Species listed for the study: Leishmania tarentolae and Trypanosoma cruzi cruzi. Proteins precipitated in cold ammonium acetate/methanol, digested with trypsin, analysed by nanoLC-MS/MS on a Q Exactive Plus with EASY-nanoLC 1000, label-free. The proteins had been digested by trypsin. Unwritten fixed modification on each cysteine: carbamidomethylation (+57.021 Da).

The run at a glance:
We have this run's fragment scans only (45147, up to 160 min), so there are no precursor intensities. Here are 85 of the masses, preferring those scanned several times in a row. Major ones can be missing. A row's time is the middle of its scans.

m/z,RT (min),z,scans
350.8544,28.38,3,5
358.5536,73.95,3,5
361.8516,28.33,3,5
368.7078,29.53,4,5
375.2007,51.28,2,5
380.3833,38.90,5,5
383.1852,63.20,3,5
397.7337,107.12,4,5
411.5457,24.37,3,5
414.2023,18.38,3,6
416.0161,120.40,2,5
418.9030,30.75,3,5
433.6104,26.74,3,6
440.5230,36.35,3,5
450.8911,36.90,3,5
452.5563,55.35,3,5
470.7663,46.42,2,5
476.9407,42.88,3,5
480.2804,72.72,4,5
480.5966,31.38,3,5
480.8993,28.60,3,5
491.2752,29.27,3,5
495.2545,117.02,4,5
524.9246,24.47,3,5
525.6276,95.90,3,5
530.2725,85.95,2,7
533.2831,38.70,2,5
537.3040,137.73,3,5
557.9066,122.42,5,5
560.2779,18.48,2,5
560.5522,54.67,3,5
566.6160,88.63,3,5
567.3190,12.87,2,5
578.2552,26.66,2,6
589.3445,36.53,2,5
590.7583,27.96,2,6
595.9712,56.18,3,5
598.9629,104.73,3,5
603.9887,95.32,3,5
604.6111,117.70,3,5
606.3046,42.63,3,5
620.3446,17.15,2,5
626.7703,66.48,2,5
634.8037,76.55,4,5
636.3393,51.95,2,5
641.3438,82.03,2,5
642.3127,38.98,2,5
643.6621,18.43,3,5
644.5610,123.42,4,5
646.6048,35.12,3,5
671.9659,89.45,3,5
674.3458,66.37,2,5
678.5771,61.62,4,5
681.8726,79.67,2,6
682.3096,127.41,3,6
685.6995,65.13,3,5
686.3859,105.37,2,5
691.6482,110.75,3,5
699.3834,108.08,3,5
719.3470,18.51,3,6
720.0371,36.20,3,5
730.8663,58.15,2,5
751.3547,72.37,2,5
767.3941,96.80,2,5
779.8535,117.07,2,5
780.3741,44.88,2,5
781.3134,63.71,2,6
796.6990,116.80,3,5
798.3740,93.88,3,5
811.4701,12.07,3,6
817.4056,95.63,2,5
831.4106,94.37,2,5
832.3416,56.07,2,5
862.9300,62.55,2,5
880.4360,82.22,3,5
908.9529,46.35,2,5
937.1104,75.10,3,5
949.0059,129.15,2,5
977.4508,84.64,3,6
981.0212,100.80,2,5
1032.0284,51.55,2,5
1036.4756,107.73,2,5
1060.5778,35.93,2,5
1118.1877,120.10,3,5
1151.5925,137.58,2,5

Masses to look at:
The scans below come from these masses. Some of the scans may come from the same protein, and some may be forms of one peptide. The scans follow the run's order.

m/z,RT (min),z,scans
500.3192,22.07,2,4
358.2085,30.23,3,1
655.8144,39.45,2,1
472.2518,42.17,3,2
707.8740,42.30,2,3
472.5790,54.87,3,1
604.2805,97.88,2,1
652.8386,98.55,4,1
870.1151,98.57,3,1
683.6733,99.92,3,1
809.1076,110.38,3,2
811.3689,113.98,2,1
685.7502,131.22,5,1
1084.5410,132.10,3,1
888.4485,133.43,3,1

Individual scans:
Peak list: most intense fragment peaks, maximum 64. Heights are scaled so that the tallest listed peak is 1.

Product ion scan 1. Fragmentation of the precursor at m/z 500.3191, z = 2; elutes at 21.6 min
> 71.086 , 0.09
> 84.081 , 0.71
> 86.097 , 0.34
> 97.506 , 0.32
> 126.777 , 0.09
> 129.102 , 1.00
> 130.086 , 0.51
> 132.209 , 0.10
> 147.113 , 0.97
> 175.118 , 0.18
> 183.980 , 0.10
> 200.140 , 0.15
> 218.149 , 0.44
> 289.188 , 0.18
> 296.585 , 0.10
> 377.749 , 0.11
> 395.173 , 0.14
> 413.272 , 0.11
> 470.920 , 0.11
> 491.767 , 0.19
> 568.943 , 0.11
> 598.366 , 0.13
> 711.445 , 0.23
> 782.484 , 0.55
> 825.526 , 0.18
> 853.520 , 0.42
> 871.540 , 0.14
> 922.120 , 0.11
Ranking: {"KLREAIAAK": "probable, 95%"}
Fragment assignments: imm. K-NH3 = 84.081; imm. L/I = 86.097; y1-H2O = 129.102; y1-NH3 = 130.086; y1 = 147.113; y2-H2O = 200.140; y2 = 218.149; y3 = 289.188; b5 = 598.366; b6 = 711.445; b7 = 782.484; a8 = 825.526; b8 = 853.520; y8 = 871.540

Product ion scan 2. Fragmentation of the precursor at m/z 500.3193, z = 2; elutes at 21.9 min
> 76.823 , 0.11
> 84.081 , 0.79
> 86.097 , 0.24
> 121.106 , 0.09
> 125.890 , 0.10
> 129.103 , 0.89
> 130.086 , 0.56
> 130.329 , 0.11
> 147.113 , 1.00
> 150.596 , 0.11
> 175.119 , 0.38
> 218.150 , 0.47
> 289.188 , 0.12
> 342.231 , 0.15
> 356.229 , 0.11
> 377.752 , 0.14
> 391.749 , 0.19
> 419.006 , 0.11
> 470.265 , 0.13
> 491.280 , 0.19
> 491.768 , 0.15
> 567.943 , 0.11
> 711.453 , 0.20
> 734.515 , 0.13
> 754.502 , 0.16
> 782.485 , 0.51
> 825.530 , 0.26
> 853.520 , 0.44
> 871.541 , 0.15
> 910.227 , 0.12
The same precursor as scan 1 and at about the same time. The peaks in common include scan 1's b6, b7, b8, y1, y2, y3 and y8.
Ranking: {"KLREAIAAK": "likely, 75%", "something unlisted": "unlikely, 25%"}
Fragment assignments: imm. K-NH3 = 84.081; imm. L/I = 86.097; y1-H2O = 129.103; y1-NH3 = 130.086; y1 = 147.113; y2 = 218.150; y3 = 289.188; b6²⁺ = 356.229; b7²⁺ = 391.749; b6 = 711.453; b7 = 782.485; a8 = 825.530; b8 = 853.520; y8 = 871.541

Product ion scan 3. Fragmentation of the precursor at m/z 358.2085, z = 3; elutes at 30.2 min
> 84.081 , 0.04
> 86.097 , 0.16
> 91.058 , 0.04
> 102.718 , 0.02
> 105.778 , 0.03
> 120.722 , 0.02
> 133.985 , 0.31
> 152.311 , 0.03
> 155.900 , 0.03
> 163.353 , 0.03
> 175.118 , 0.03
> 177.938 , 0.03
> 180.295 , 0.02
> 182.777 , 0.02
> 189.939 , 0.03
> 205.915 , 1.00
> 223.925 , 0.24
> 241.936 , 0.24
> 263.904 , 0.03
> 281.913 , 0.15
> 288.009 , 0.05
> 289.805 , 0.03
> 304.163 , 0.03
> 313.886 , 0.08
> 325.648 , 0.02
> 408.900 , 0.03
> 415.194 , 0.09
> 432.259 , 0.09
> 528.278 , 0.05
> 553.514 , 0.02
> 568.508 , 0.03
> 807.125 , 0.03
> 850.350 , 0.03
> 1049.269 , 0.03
Ranking: {"REELLKER": "probable, 90%"}
Fragment assignments: imm. K-NH3 = 84.081; imm. L/I = 86.097; y1 = 175.118; y2 = 304.163; b3 = 415.194; y3 = 432.259; b4 = 528.278

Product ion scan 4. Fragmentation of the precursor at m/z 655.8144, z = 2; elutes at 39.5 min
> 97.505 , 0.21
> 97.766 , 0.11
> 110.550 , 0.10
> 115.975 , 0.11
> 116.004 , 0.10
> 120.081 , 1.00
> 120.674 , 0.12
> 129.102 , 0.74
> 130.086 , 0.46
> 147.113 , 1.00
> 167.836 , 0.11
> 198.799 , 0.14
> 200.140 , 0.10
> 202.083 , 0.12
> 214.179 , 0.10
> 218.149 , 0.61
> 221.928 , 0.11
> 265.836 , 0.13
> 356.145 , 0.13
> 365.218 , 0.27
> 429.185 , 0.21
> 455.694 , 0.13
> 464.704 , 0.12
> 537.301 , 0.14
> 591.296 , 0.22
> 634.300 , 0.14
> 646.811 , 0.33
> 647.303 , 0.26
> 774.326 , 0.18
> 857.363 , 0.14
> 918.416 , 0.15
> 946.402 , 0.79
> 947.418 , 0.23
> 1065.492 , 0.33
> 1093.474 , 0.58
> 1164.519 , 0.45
Ranking: {"ERTEEETAFAK": "confident, 99%"}
Fragment assignments: imm. F = 120.081; y1-H2O = 129.102; y1-NH3 = 130.086; y1 = 147.113; y2-H2O = 200.140; y2 = 218.149; y3 = 365.218; b7-H2O²⁺ = 429.185; b8-H2O²⁺ = 464.704; y5 = 537.301; y10²⁺ = 591.296; parent-H2O²⁺ = 646.811; parent-NH3²⁺ = 647.303; b6 = 774.326; b7-H2O = 857.363; a8 = 918.416; b8 = 946.402; b9 = 1093.474; b10 = 1164.519

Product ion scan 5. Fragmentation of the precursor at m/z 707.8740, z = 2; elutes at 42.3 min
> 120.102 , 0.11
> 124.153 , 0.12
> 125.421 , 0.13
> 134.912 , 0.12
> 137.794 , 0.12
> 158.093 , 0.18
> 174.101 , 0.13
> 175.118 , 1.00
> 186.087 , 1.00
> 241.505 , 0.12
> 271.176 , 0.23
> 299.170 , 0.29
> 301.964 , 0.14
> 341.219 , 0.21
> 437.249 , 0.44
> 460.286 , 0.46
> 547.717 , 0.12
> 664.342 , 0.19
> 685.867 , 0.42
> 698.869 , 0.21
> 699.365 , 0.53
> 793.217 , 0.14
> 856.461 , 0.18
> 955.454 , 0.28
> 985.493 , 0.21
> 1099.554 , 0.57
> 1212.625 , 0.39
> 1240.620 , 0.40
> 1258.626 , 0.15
Ranking: {"ANINEQREATLR": "probable, 90%"}
Fragment assignments: a2 = 158.093; y1 = 175.118; b2 = 186.087; a3 = 271.176; b3 = 299.170; y7²⁺ = 437.249; y4 = 460.286; parent-H2O²⁺ = 698.869; y7-NH3 = 856.461; b8 = 955.454; y9-NH3 = 1099.554; y10-NH3 = 1212.625; b11 = 1240.620

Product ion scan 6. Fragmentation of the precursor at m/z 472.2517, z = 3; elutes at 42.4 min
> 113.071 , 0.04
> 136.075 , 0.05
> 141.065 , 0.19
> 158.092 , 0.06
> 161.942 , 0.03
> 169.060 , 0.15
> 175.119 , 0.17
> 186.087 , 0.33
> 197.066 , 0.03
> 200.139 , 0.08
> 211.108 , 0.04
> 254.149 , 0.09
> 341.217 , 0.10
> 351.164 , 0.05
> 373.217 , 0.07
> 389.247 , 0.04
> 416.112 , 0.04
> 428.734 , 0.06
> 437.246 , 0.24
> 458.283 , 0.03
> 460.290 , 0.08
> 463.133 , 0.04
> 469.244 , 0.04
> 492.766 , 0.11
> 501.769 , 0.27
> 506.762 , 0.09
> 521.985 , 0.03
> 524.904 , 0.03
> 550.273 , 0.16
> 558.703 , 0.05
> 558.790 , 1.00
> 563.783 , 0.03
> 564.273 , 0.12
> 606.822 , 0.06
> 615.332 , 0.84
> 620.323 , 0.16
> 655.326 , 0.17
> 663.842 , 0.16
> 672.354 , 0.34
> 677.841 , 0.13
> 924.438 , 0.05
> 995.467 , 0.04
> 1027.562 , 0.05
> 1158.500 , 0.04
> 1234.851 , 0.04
The same neutral mass as scan 5, at another charge and at about the same time. Shared peaks include that scan's b2, y1, y4 and y7²⁺.
Ranking: {"ANINEQREATLR": "confident, 99%"}
Fragment assignments: a2 = 158.092; b2-NH3 = 169.060; y1 = 175.119; b2 = 186.087; y6²⁺ = 373.217; y3 = 389.247; y7-NH3²⁺ = 428.734; y7²⁺ = 437.246; y4 = 460.290; y8-H2O²⁺ = 492.766; y8²⁺ = 501.769; y9-NH3²⁺ = 550.273; y9²⁺ = 558.790; b10²⁺ = 564.273; y10-NH3²⁺ = 606.822; y10²⁺ = 615.332; y11-NH3²⁺ = 663.842; y11²⁺ = 672.354

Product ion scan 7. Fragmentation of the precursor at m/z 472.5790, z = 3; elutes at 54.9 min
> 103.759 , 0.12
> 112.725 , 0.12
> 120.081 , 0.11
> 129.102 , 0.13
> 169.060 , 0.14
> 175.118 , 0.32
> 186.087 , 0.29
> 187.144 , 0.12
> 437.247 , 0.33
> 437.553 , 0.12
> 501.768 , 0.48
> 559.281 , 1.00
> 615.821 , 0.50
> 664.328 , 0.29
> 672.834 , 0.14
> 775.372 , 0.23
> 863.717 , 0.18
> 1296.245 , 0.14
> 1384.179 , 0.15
Against scan 5, this peptide measures about 0.98 Da heavier. Recurring here: scan 5's b2, y1 and y7²⁺.
Ranking: {"ANIN[+0.9840]EQREATLR": "confident, 99%"}
Fragment assignments: b2-NH3 = 169.060; y1 = 175.118; b2 = 186.087; y7²⁺ = 437.247; y8²⁺ = 501.768; y9²⁺ = 559.281; y10²⁺ = 615.821; y11-NH3²⁺ = 664.328

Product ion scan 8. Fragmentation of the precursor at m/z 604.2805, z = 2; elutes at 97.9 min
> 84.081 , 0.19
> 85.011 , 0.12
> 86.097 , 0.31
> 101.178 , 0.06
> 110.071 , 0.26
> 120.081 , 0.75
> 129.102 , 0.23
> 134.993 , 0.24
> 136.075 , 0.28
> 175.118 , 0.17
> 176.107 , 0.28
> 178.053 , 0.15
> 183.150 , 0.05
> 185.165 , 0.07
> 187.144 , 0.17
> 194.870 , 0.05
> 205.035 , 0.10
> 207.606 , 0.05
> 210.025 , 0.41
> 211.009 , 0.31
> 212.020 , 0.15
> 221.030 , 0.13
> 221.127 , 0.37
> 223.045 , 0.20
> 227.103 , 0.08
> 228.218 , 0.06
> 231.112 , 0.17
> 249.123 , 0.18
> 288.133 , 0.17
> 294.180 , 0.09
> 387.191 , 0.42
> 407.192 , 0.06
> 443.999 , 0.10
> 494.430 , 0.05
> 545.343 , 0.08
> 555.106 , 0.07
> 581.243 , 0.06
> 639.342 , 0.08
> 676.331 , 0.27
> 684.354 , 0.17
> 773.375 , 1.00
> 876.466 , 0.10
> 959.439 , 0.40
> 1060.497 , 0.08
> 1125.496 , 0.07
Ranking: {"FTGEPPSWMR": "probable, 85%", "something unlisted": "unlikely, 15%"}
Fragment assignments: imm. F = 120.081; y1 = 175.118; a2 = 221.127; EP internal = 227.103; b2-H2O = 231.112; b2 = 249.123; b3-H2O = 288.133; y6²⁺ = 387.191; y6 = 773.375; y8 = 959.439

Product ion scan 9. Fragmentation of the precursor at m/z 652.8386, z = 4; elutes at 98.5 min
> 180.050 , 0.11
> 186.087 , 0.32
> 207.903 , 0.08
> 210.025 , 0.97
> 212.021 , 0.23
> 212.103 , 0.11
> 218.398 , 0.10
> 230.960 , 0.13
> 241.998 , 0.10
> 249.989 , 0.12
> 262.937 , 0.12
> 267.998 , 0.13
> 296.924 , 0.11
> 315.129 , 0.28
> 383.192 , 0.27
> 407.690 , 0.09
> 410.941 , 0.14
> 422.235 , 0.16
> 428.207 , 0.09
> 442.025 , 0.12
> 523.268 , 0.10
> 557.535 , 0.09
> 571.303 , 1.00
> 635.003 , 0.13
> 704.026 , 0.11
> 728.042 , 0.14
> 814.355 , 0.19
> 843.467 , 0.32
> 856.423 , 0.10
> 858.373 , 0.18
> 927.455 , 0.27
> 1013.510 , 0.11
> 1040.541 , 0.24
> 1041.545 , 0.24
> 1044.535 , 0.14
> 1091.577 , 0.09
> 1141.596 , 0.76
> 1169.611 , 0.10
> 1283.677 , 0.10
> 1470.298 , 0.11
Ranking: {"ANELAEDNRLDILPGGSPNSLREK": "probable, 90%"}
Fragment assignments: b2 = 186.087; PGG internal = 212.103; b3 = 315.129; y7²⁺ = 422.235; b4 = 428.207; y11²⁺ = 571.303; y19³⁺ = 704.026; y7 = 843.467; y10 = 1044.535; y11 = 1141.596

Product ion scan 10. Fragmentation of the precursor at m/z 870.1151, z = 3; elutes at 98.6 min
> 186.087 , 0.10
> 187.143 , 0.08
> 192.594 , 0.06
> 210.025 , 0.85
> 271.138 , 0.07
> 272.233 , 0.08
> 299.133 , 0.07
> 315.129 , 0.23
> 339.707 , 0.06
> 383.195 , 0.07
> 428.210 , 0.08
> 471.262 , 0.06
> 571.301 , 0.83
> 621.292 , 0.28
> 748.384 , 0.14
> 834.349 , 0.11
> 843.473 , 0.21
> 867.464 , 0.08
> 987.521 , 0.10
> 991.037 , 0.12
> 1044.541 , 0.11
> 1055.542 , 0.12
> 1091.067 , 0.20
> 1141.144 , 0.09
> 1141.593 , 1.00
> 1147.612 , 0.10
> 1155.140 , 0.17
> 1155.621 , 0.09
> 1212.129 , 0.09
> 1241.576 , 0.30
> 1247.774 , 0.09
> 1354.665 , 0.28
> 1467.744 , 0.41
Same neutral mass as scan 9, at another charge and at about the same time. The peaks in common include scan 9's b2, b3, b4, y7, y10, y11 and y11²⁺.
Ranking: {"ANELAEDNRLDILPGGSPNSLREK": "probable, 90%"}
Fragment assignments: b2 = 186.087; SPN internal = 299.133; b3 = 315.129; b4 = 428.210; y11²⁺ = 571.301; b11²⁺ = 621.292; y7 = 843.473; y9 = 987.521; y18²⁺ = 991.037; y10 = 1044.541; y19²⁺ = 1055.542; y20²⁺ = 1091.067; y11 = 1141.593; y21²⁺ = 1147.612; y22²⁺ = 1212.129; b11 = 1241.576; b12 = 1354.665; b13 = 1467.744

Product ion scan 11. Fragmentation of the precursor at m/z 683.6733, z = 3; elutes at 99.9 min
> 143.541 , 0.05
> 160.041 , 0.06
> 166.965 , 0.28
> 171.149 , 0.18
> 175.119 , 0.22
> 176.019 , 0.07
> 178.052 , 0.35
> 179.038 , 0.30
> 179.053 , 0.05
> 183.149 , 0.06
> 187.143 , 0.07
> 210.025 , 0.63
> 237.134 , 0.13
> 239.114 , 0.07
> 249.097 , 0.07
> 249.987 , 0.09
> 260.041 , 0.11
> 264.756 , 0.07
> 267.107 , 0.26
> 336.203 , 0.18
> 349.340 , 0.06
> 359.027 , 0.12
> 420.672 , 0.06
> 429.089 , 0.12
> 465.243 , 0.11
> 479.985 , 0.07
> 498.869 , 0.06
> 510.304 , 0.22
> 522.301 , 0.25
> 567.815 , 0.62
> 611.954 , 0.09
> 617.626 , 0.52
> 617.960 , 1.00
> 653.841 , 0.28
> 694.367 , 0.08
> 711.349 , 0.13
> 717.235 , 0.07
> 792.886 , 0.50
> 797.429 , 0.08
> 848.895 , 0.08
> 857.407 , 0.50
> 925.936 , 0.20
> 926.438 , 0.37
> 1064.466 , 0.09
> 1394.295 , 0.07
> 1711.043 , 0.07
Ranking: {"VVHEYN[+0.9840]GDDRILDIYAR": "confident, 99%"}
Fragment assignments: a2 = 171.149; y1 = 175.119; b3 = 336.203; b4 = 465.243; y8²⁺ = 510.304; y4 = 522.301; y9²⁺ = 567.815; y15³⁺ = 617.626; y15³⁺ iso1 = 617.960; y11²⁺ = 653.841; y12²⁺ = 711.349; y13²⁺ = 792.886; y14-NH3²⁺ = 848.895; y14²⁺ = 857.407; y15²⁺ = 925.936; y15²⁺ iso1 = 926.438

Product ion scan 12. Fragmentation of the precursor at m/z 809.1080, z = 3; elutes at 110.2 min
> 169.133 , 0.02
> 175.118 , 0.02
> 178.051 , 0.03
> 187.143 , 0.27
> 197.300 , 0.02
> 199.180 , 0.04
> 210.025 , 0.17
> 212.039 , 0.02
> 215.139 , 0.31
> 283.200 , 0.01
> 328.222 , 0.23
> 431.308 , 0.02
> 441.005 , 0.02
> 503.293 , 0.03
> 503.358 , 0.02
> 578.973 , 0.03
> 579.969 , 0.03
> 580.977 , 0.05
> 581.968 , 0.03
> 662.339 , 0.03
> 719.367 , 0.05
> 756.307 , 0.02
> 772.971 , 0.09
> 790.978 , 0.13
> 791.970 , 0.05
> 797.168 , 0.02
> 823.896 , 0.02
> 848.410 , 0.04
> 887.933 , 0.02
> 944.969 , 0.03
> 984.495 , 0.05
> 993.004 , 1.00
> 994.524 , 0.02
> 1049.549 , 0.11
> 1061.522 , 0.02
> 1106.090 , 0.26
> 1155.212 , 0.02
Ranking: {"TILIPLQQREATGGVESELQSR": "probable, 90%"}
Fragment assignments: y1 = 175.118; a2 = 187.143; b2 = 215.139; b3 = 328.222; y4 = 503.293; y6 = 719.367; y7 = 848.410; y16²⁺ = 887.933; y18-NH3²⁺ = 984.495; y18²⁺ = 993.004; y19²⁺ = 1049.549; y10 = 1061.522; y20²⁺ = 1106.090

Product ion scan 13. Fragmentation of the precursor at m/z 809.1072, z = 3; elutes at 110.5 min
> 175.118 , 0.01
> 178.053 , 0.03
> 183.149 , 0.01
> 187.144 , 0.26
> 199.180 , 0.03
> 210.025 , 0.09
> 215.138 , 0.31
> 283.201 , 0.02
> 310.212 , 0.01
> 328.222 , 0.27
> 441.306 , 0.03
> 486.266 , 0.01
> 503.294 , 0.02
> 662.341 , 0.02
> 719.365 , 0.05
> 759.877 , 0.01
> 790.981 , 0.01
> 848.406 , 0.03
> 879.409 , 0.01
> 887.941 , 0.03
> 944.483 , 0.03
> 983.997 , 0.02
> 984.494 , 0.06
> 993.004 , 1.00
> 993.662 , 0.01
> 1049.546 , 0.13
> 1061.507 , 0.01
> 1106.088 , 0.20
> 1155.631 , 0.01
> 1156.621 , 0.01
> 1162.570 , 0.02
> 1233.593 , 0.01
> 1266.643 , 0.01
Same precursor as scan 12 and at about the same time. The peaks in common include scan 12's y4, y6, y7, y10, y16²⁺, y18²⁺, y19²⁺ and y20²⁺.
Ranking: {"TILIPLQQREATGGVESELQSR": "confident, 99%"}
Fragment assignments: y1 = 175.118; a2 = 187.144; b2 = 215.138; b3-H2O = 310.212; b3 = 328.222; b4 = 441.306; y4-NH3 = 486.266; y4 = 503.294; y6 = 719.365; y14²⁺ = 759.877; y7 = 848.406; y16²⁺ = 887.941; y17²⁺ = 944.483; y18-H2O²⁺ = 983.997; y18-NH3²⁺ = 984.494; y18²⁺ = 993.004; y19²⁺ = 1049.546; y10 = 1061.507; y20²⁺ = 1106.088; y11 = 1162.570; y12 = 1233.593

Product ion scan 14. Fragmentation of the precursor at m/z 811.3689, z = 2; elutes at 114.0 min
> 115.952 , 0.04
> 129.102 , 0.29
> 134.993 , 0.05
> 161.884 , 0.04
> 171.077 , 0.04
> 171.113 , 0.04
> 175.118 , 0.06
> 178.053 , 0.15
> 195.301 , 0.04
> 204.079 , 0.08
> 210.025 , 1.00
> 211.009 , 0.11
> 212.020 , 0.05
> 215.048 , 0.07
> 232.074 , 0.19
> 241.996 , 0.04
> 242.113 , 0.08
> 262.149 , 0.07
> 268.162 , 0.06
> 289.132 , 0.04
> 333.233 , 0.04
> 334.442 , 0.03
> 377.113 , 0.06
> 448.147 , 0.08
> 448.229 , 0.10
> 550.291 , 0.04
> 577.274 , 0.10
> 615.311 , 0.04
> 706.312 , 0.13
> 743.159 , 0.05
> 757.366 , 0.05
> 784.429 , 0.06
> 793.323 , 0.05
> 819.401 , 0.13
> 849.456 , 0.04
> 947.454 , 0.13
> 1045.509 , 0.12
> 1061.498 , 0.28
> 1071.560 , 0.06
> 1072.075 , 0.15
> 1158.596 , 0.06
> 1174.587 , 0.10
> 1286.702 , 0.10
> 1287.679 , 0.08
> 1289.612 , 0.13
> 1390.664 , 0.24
Ranking: {"ACTDLNQLEEWSR": "confident, 99%"}
Fragment assignments: y1 = 175.118; a2 = 204.079; b2 = 232.074; y2 = 262.149; CTD internal = 377.113; b4 = 448.147; y3 = 448.229; y4 = 577.274; y5 = 706.312; y6 = 819.401; y7 = 947.454; y8 = 1061.498; y9 = 1174.587; y10 = 1289.612; y11 = 1390.664

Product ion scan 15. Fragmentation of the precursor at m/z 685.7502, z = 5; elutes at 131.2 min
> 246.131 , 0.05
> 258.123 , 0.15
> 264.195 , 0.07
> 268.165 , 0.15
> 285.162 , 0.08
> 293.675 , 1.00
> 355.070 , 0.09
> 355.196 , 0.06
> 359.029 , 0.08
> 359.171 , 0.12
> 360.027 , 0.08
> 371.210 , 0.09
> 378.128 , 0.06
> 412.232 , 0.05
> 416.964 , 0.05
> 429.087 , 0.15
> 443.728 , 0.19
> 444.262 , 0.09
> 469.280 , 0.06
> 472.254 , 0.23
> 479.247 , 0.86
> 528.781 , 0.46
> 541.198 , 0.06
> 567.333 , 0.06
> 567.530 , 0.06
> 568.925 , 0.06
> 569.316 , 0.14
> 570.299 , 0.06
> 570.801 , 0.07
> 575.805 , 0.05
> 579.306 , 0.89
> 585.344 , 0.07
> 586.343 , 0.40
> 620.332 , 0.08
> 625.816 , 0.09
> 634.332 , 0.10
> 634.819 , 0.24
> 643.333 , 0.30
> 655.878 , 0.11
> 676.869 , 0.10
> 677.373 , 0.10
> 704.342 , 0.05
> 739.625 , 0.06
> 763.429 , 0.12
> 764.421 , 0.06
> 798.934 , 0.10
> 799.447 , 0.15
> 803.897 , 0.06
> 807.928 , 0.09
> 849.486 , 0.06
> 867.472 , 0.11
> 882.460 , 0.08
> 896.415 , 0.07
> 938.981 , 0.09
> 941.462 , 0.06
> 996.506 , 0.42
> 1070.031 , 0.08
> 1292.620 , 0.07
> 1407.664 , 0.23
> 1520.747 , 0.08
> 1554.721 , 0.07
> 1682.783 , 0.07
Ranking: {"LTAWLPEKYHIVYFDDFQTVAANDPSARR via the M+1 peak": "probable, 90%"}
Fragment assignments: AW internal = 258.123; b3-H2O = 268.165; y5-NH3²⁺ = 285.162; y5²⁺ = 293.675; PEK internal = 355.196; TAW internal = 359.171; AWL internal = 371.210; FDD internal = 378.128; PSAR internal = 412.232; y8²⁺ = 443.728; a4 = 444.262; b4 = 472.254; y9²⁺ = 479.247; y10²⁺ = 528.781; b5-H2O = 567.333; y5-NH3 = 569.316; y11-H2O²⁺ = 570.299; y11-NH3²⁺ = 570.801; y11²⁺ = 579.306; b5 = 585.344; y5 = 586.343; b10²⁺ = 620.332; y12-H2O²⁺ = 634.332; y12-NH3²⁺ = 634.819; y12²⁺ = 643.333; b11²⁺ = 676.869; b11²⁺ iso1 = 677.373; b13-H2O²⁺ = 798.934; b13²⁺ = 807.928; y16-H2O²⁺ = 896.415; b15²⁺ = 938.981; b16²⁺ = 996.506; b17²⁺ = 1070.031

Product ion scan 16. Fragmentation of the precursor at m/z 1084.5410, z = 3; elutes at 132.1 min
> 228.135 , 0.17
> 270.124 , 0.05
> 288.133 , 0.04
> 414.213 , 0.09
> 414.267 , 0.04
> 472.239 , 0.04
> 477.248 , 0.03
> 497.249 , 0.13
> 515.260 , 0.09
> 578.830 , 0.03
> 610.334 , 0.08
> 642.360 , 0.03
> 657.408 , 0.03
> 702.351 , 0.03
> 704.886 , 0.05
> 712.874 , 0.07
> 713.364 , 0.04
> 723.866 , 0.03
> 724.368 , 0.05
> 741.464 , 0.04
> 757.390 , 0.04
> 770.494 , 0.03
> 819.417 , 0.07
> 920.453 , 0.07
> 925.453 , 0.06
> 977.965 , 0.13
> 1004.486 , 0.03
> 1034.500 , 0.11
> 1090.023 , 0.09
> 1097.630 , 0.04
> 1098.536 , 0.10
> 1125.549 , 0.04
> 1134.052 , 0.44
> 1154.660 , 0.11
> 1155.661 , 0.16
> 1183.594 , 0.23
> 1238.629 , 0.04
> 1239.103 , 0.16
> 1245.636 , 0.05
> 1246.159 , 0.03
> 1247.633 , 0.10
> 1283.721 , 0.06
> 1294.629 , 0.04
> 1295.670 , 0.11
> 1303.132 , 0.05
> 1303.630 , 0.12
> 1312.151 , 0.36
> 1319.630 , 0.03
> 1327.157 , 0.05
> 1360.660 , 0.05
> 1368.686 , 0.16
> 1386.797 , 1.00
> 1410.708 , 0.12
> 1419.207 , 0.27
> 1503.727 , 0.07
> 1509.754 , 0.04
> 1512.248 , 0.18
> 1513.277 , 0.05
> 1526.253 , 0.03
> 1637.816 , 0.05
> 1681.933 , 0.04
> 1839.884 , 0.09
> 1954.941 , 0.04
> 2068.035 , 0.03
Ranking: {"NIWTIEQVAQLDSDQVDELKYREGCLK via the M+1 peak": "confident, 99%"}
Fragment assignments: b2 = 228.135; WT-H2O internal = 270.124; WT internal = 288.133; b3 = 414.213; TIEQ internal = 472.239; y4 = 477.248; b4-H2O = 497.249; b4 = 515.260; b5-H2O = 610.334; b6 = 757.390; y13²⁺ = 819.417; y15²⁺ = 920.453; y7 = 925.453; y16²⁺ = 977.965; y17²⁺ = 1034.500; y18-NH3²⁺ = 1090.023; y18²⁺ = 1098.536; y19-NH3²⁺ = 1125.549; y19²⁺ = 1134.052; b10 = 1183.594; y21-H2O²⁺ = 1238.629; y21-NH3²⁺ = 1239.103; y21²⁺ = 1247.633; y10 = 1295.670; y22-H2O²⁺ = 1303.132; y22-NH3²⁺ = 1303.630; y22²⁺ = 1312.151; y23²⁺ = 1368.686; y11 = 1410.708; y24²⁺ = 1419.207; y25-NH3²⁺ = 1503.727; y12 = 1509.754; y25²⁺ = 1512.248; y13 = 1637.816; y15 = 1839.884; y16 = 1954.941; y17 = 2068.035

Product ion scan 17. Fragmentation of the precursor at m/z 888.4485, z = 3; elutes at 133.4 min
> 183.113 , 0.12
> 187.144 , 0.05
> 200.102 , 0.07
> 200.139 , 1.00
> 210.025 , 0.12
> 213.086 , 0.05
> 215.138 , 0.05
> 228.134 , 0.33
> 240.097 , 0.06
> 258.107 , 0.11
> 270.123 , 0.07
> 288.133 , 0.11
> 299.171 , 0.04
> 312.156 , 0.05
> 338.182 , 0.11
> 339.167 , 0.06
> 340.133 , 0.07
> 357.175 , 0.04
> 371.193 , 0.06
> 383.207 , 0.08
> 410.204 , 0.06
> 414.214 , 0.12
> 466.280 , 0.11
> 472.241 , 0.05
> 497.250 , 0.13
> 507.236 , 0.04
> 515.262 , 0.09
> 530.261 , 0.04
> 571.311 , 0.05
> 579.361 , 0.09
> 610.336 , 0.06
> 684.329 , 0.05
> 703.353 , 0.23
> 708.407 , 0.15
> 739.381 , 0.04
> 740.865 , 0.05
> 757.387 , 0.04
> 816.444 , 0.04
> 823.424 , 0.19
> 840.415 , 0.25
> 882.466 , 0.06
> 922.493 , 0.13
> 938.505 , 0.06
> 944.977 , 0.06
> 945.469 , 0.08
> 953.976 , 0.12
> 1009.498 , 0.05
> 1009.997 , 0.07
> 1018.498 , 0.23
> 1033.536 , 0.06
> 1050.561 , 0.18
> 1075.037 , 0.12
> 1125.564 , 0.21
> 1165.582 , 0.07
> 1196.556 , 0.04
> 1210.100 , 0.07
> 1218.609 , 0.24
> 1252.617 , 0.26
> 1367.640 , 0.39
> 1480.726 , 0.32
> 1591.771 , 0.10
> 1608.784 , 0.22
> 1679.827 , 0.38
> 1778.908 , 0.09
Ranking: {"NIWTIEQVAQLDSDQVDELKYR": "confident, 99%"}
Fragment assignments: TI-CO internal = 187.144; AQ internal = 200.102; a2 = 200.139; TI internal = 215.138; b2 = 228.134; EQ-H2O internal = 240.097; EQ internal = 258.107; WT-H2O internal = 270.123; WT internal = 288.133; QVA internal = 299.171; y2 = 338.182; EQV-H2O internal = 339.167; EQV internal = 357.175; IEQ internal = 371.193; b3 = 414.214; y3 = 466.280; TIEQ internal = 472.241; b4-H2O = 497.250; b4 = 515.262; WTIE internal = 530.261; y4 = 579.361; b5-H2O = 610.336; y11²⁺ = 684.329; y5 = 708.407; b6-H2O = 739.381; y12²⁺ = 740.865; b6 = 757.387; y6 = 823.424; y14²⁺ = 840.415; y7 = 922.493; y16-H2O²⁺ = 944.977; y16-NH3²⁺ = 945.469; y16²⁺ = 953.976; y17-H2O²⁺ = 1009.498; y17-NH3²⁺ = 1009.997; y17²⁺ = 1018.498; y8-NH3 = 1033.536; y8 = 1050.561; y18²⁺ = 1075.037; y19²⁺ = 1125.564; y9 = 1165.582; y20-NH3²⁺ = 1210.100; y20²⁺ = 1218.609; y10 = 1252.617; y11 = 1367.640; y12 = 1480.726; y13-NH3 = 1591.771; y13 = 1608.784; y14 = 1679.827; y15 = 1778.908

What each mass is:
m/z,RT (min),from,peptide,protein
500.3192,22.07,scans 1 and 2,KLREAIAAK,Uncharacterized protein (A0A2V2UXC8)
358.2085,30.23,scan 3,REELLKER,Uncharacterized protein (A0A2V2UXC8)
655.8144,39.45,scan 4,ERTEEETAFAK,Putative cytochrome oxidase subunit IV (O61086)
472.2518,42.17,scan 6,ANINEQREATLR,Uncharacterized protein (A0A2V2UXC8)
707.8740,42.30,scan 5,ANINEQREATLR,Uncharacterized protein (A0A2V2UXC8)
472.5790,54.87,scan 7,ANIN[+0.9840]EQREATLR,Uncharacterized protein (A0A2V2UXC8)
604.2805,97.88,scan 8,FTGEPPSWMR,Putative cytochrome oxidase subunit IV (O61086)
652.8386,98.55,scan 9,ANELAEDNRLDILPGGSPNSLREK,Putative cytochrome oxidase subunit IV (O61086)
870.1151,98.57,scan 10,ANELAEDNRLDILPGGSPNSLREK,Putative cytochrome oxidase subunit IV (O61086)
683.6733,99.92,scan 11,VVHEYN[+0.9840]GDDRILDIYAR,Putative cytochrome oxidase subunit IV (O61086)
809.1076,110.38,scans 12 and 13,TILIPLQQREATGGVESELQSR,Uncharacterized protein (A0A2V2UXC8)
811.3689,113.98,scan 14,ACTDLNQLEEWSR,Putative cytochrome oxidase subunit IV (O61086)
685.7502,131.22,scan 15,LTAWLPEKYHIVYFDDFQTVAANDPSARR via the M+1 peak,Putative cytochrome oxidase subunit IV (O61086)
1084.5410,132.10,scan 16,NIWTIEQVAQLDSDQVDELKYREGCLK via the M+1 peak,Uncharacterized protein (A0A2V2UXC8)
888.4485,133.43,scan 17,NIWTIEQVAQLDSDQVDELKYR,Uncharacterized protein (A0A2V2UXC8)

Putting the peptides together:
- Scans 1, 3, 5, 6, 7, 12, 13, 16 and 17: 6 peptides of Uncharacterized protein (C4B63_69g60, A0A2V2UXC8, Trypanosoma cruzi). These scans cover residues 68-94, 104-125 and 139-167 of its 196 residues. Scan 2 may belong here too.
- Scans 4, 8, 9, 10, 11, 14 and 15: 6 peptides of Putative cytochrome oxidase subunit IV (C3747_50g122, O61086, Trypanosoma cruzi). These scans cover residues 44-53, 56-66, 156-179, 200-228 and 278-307 of its 334 residues.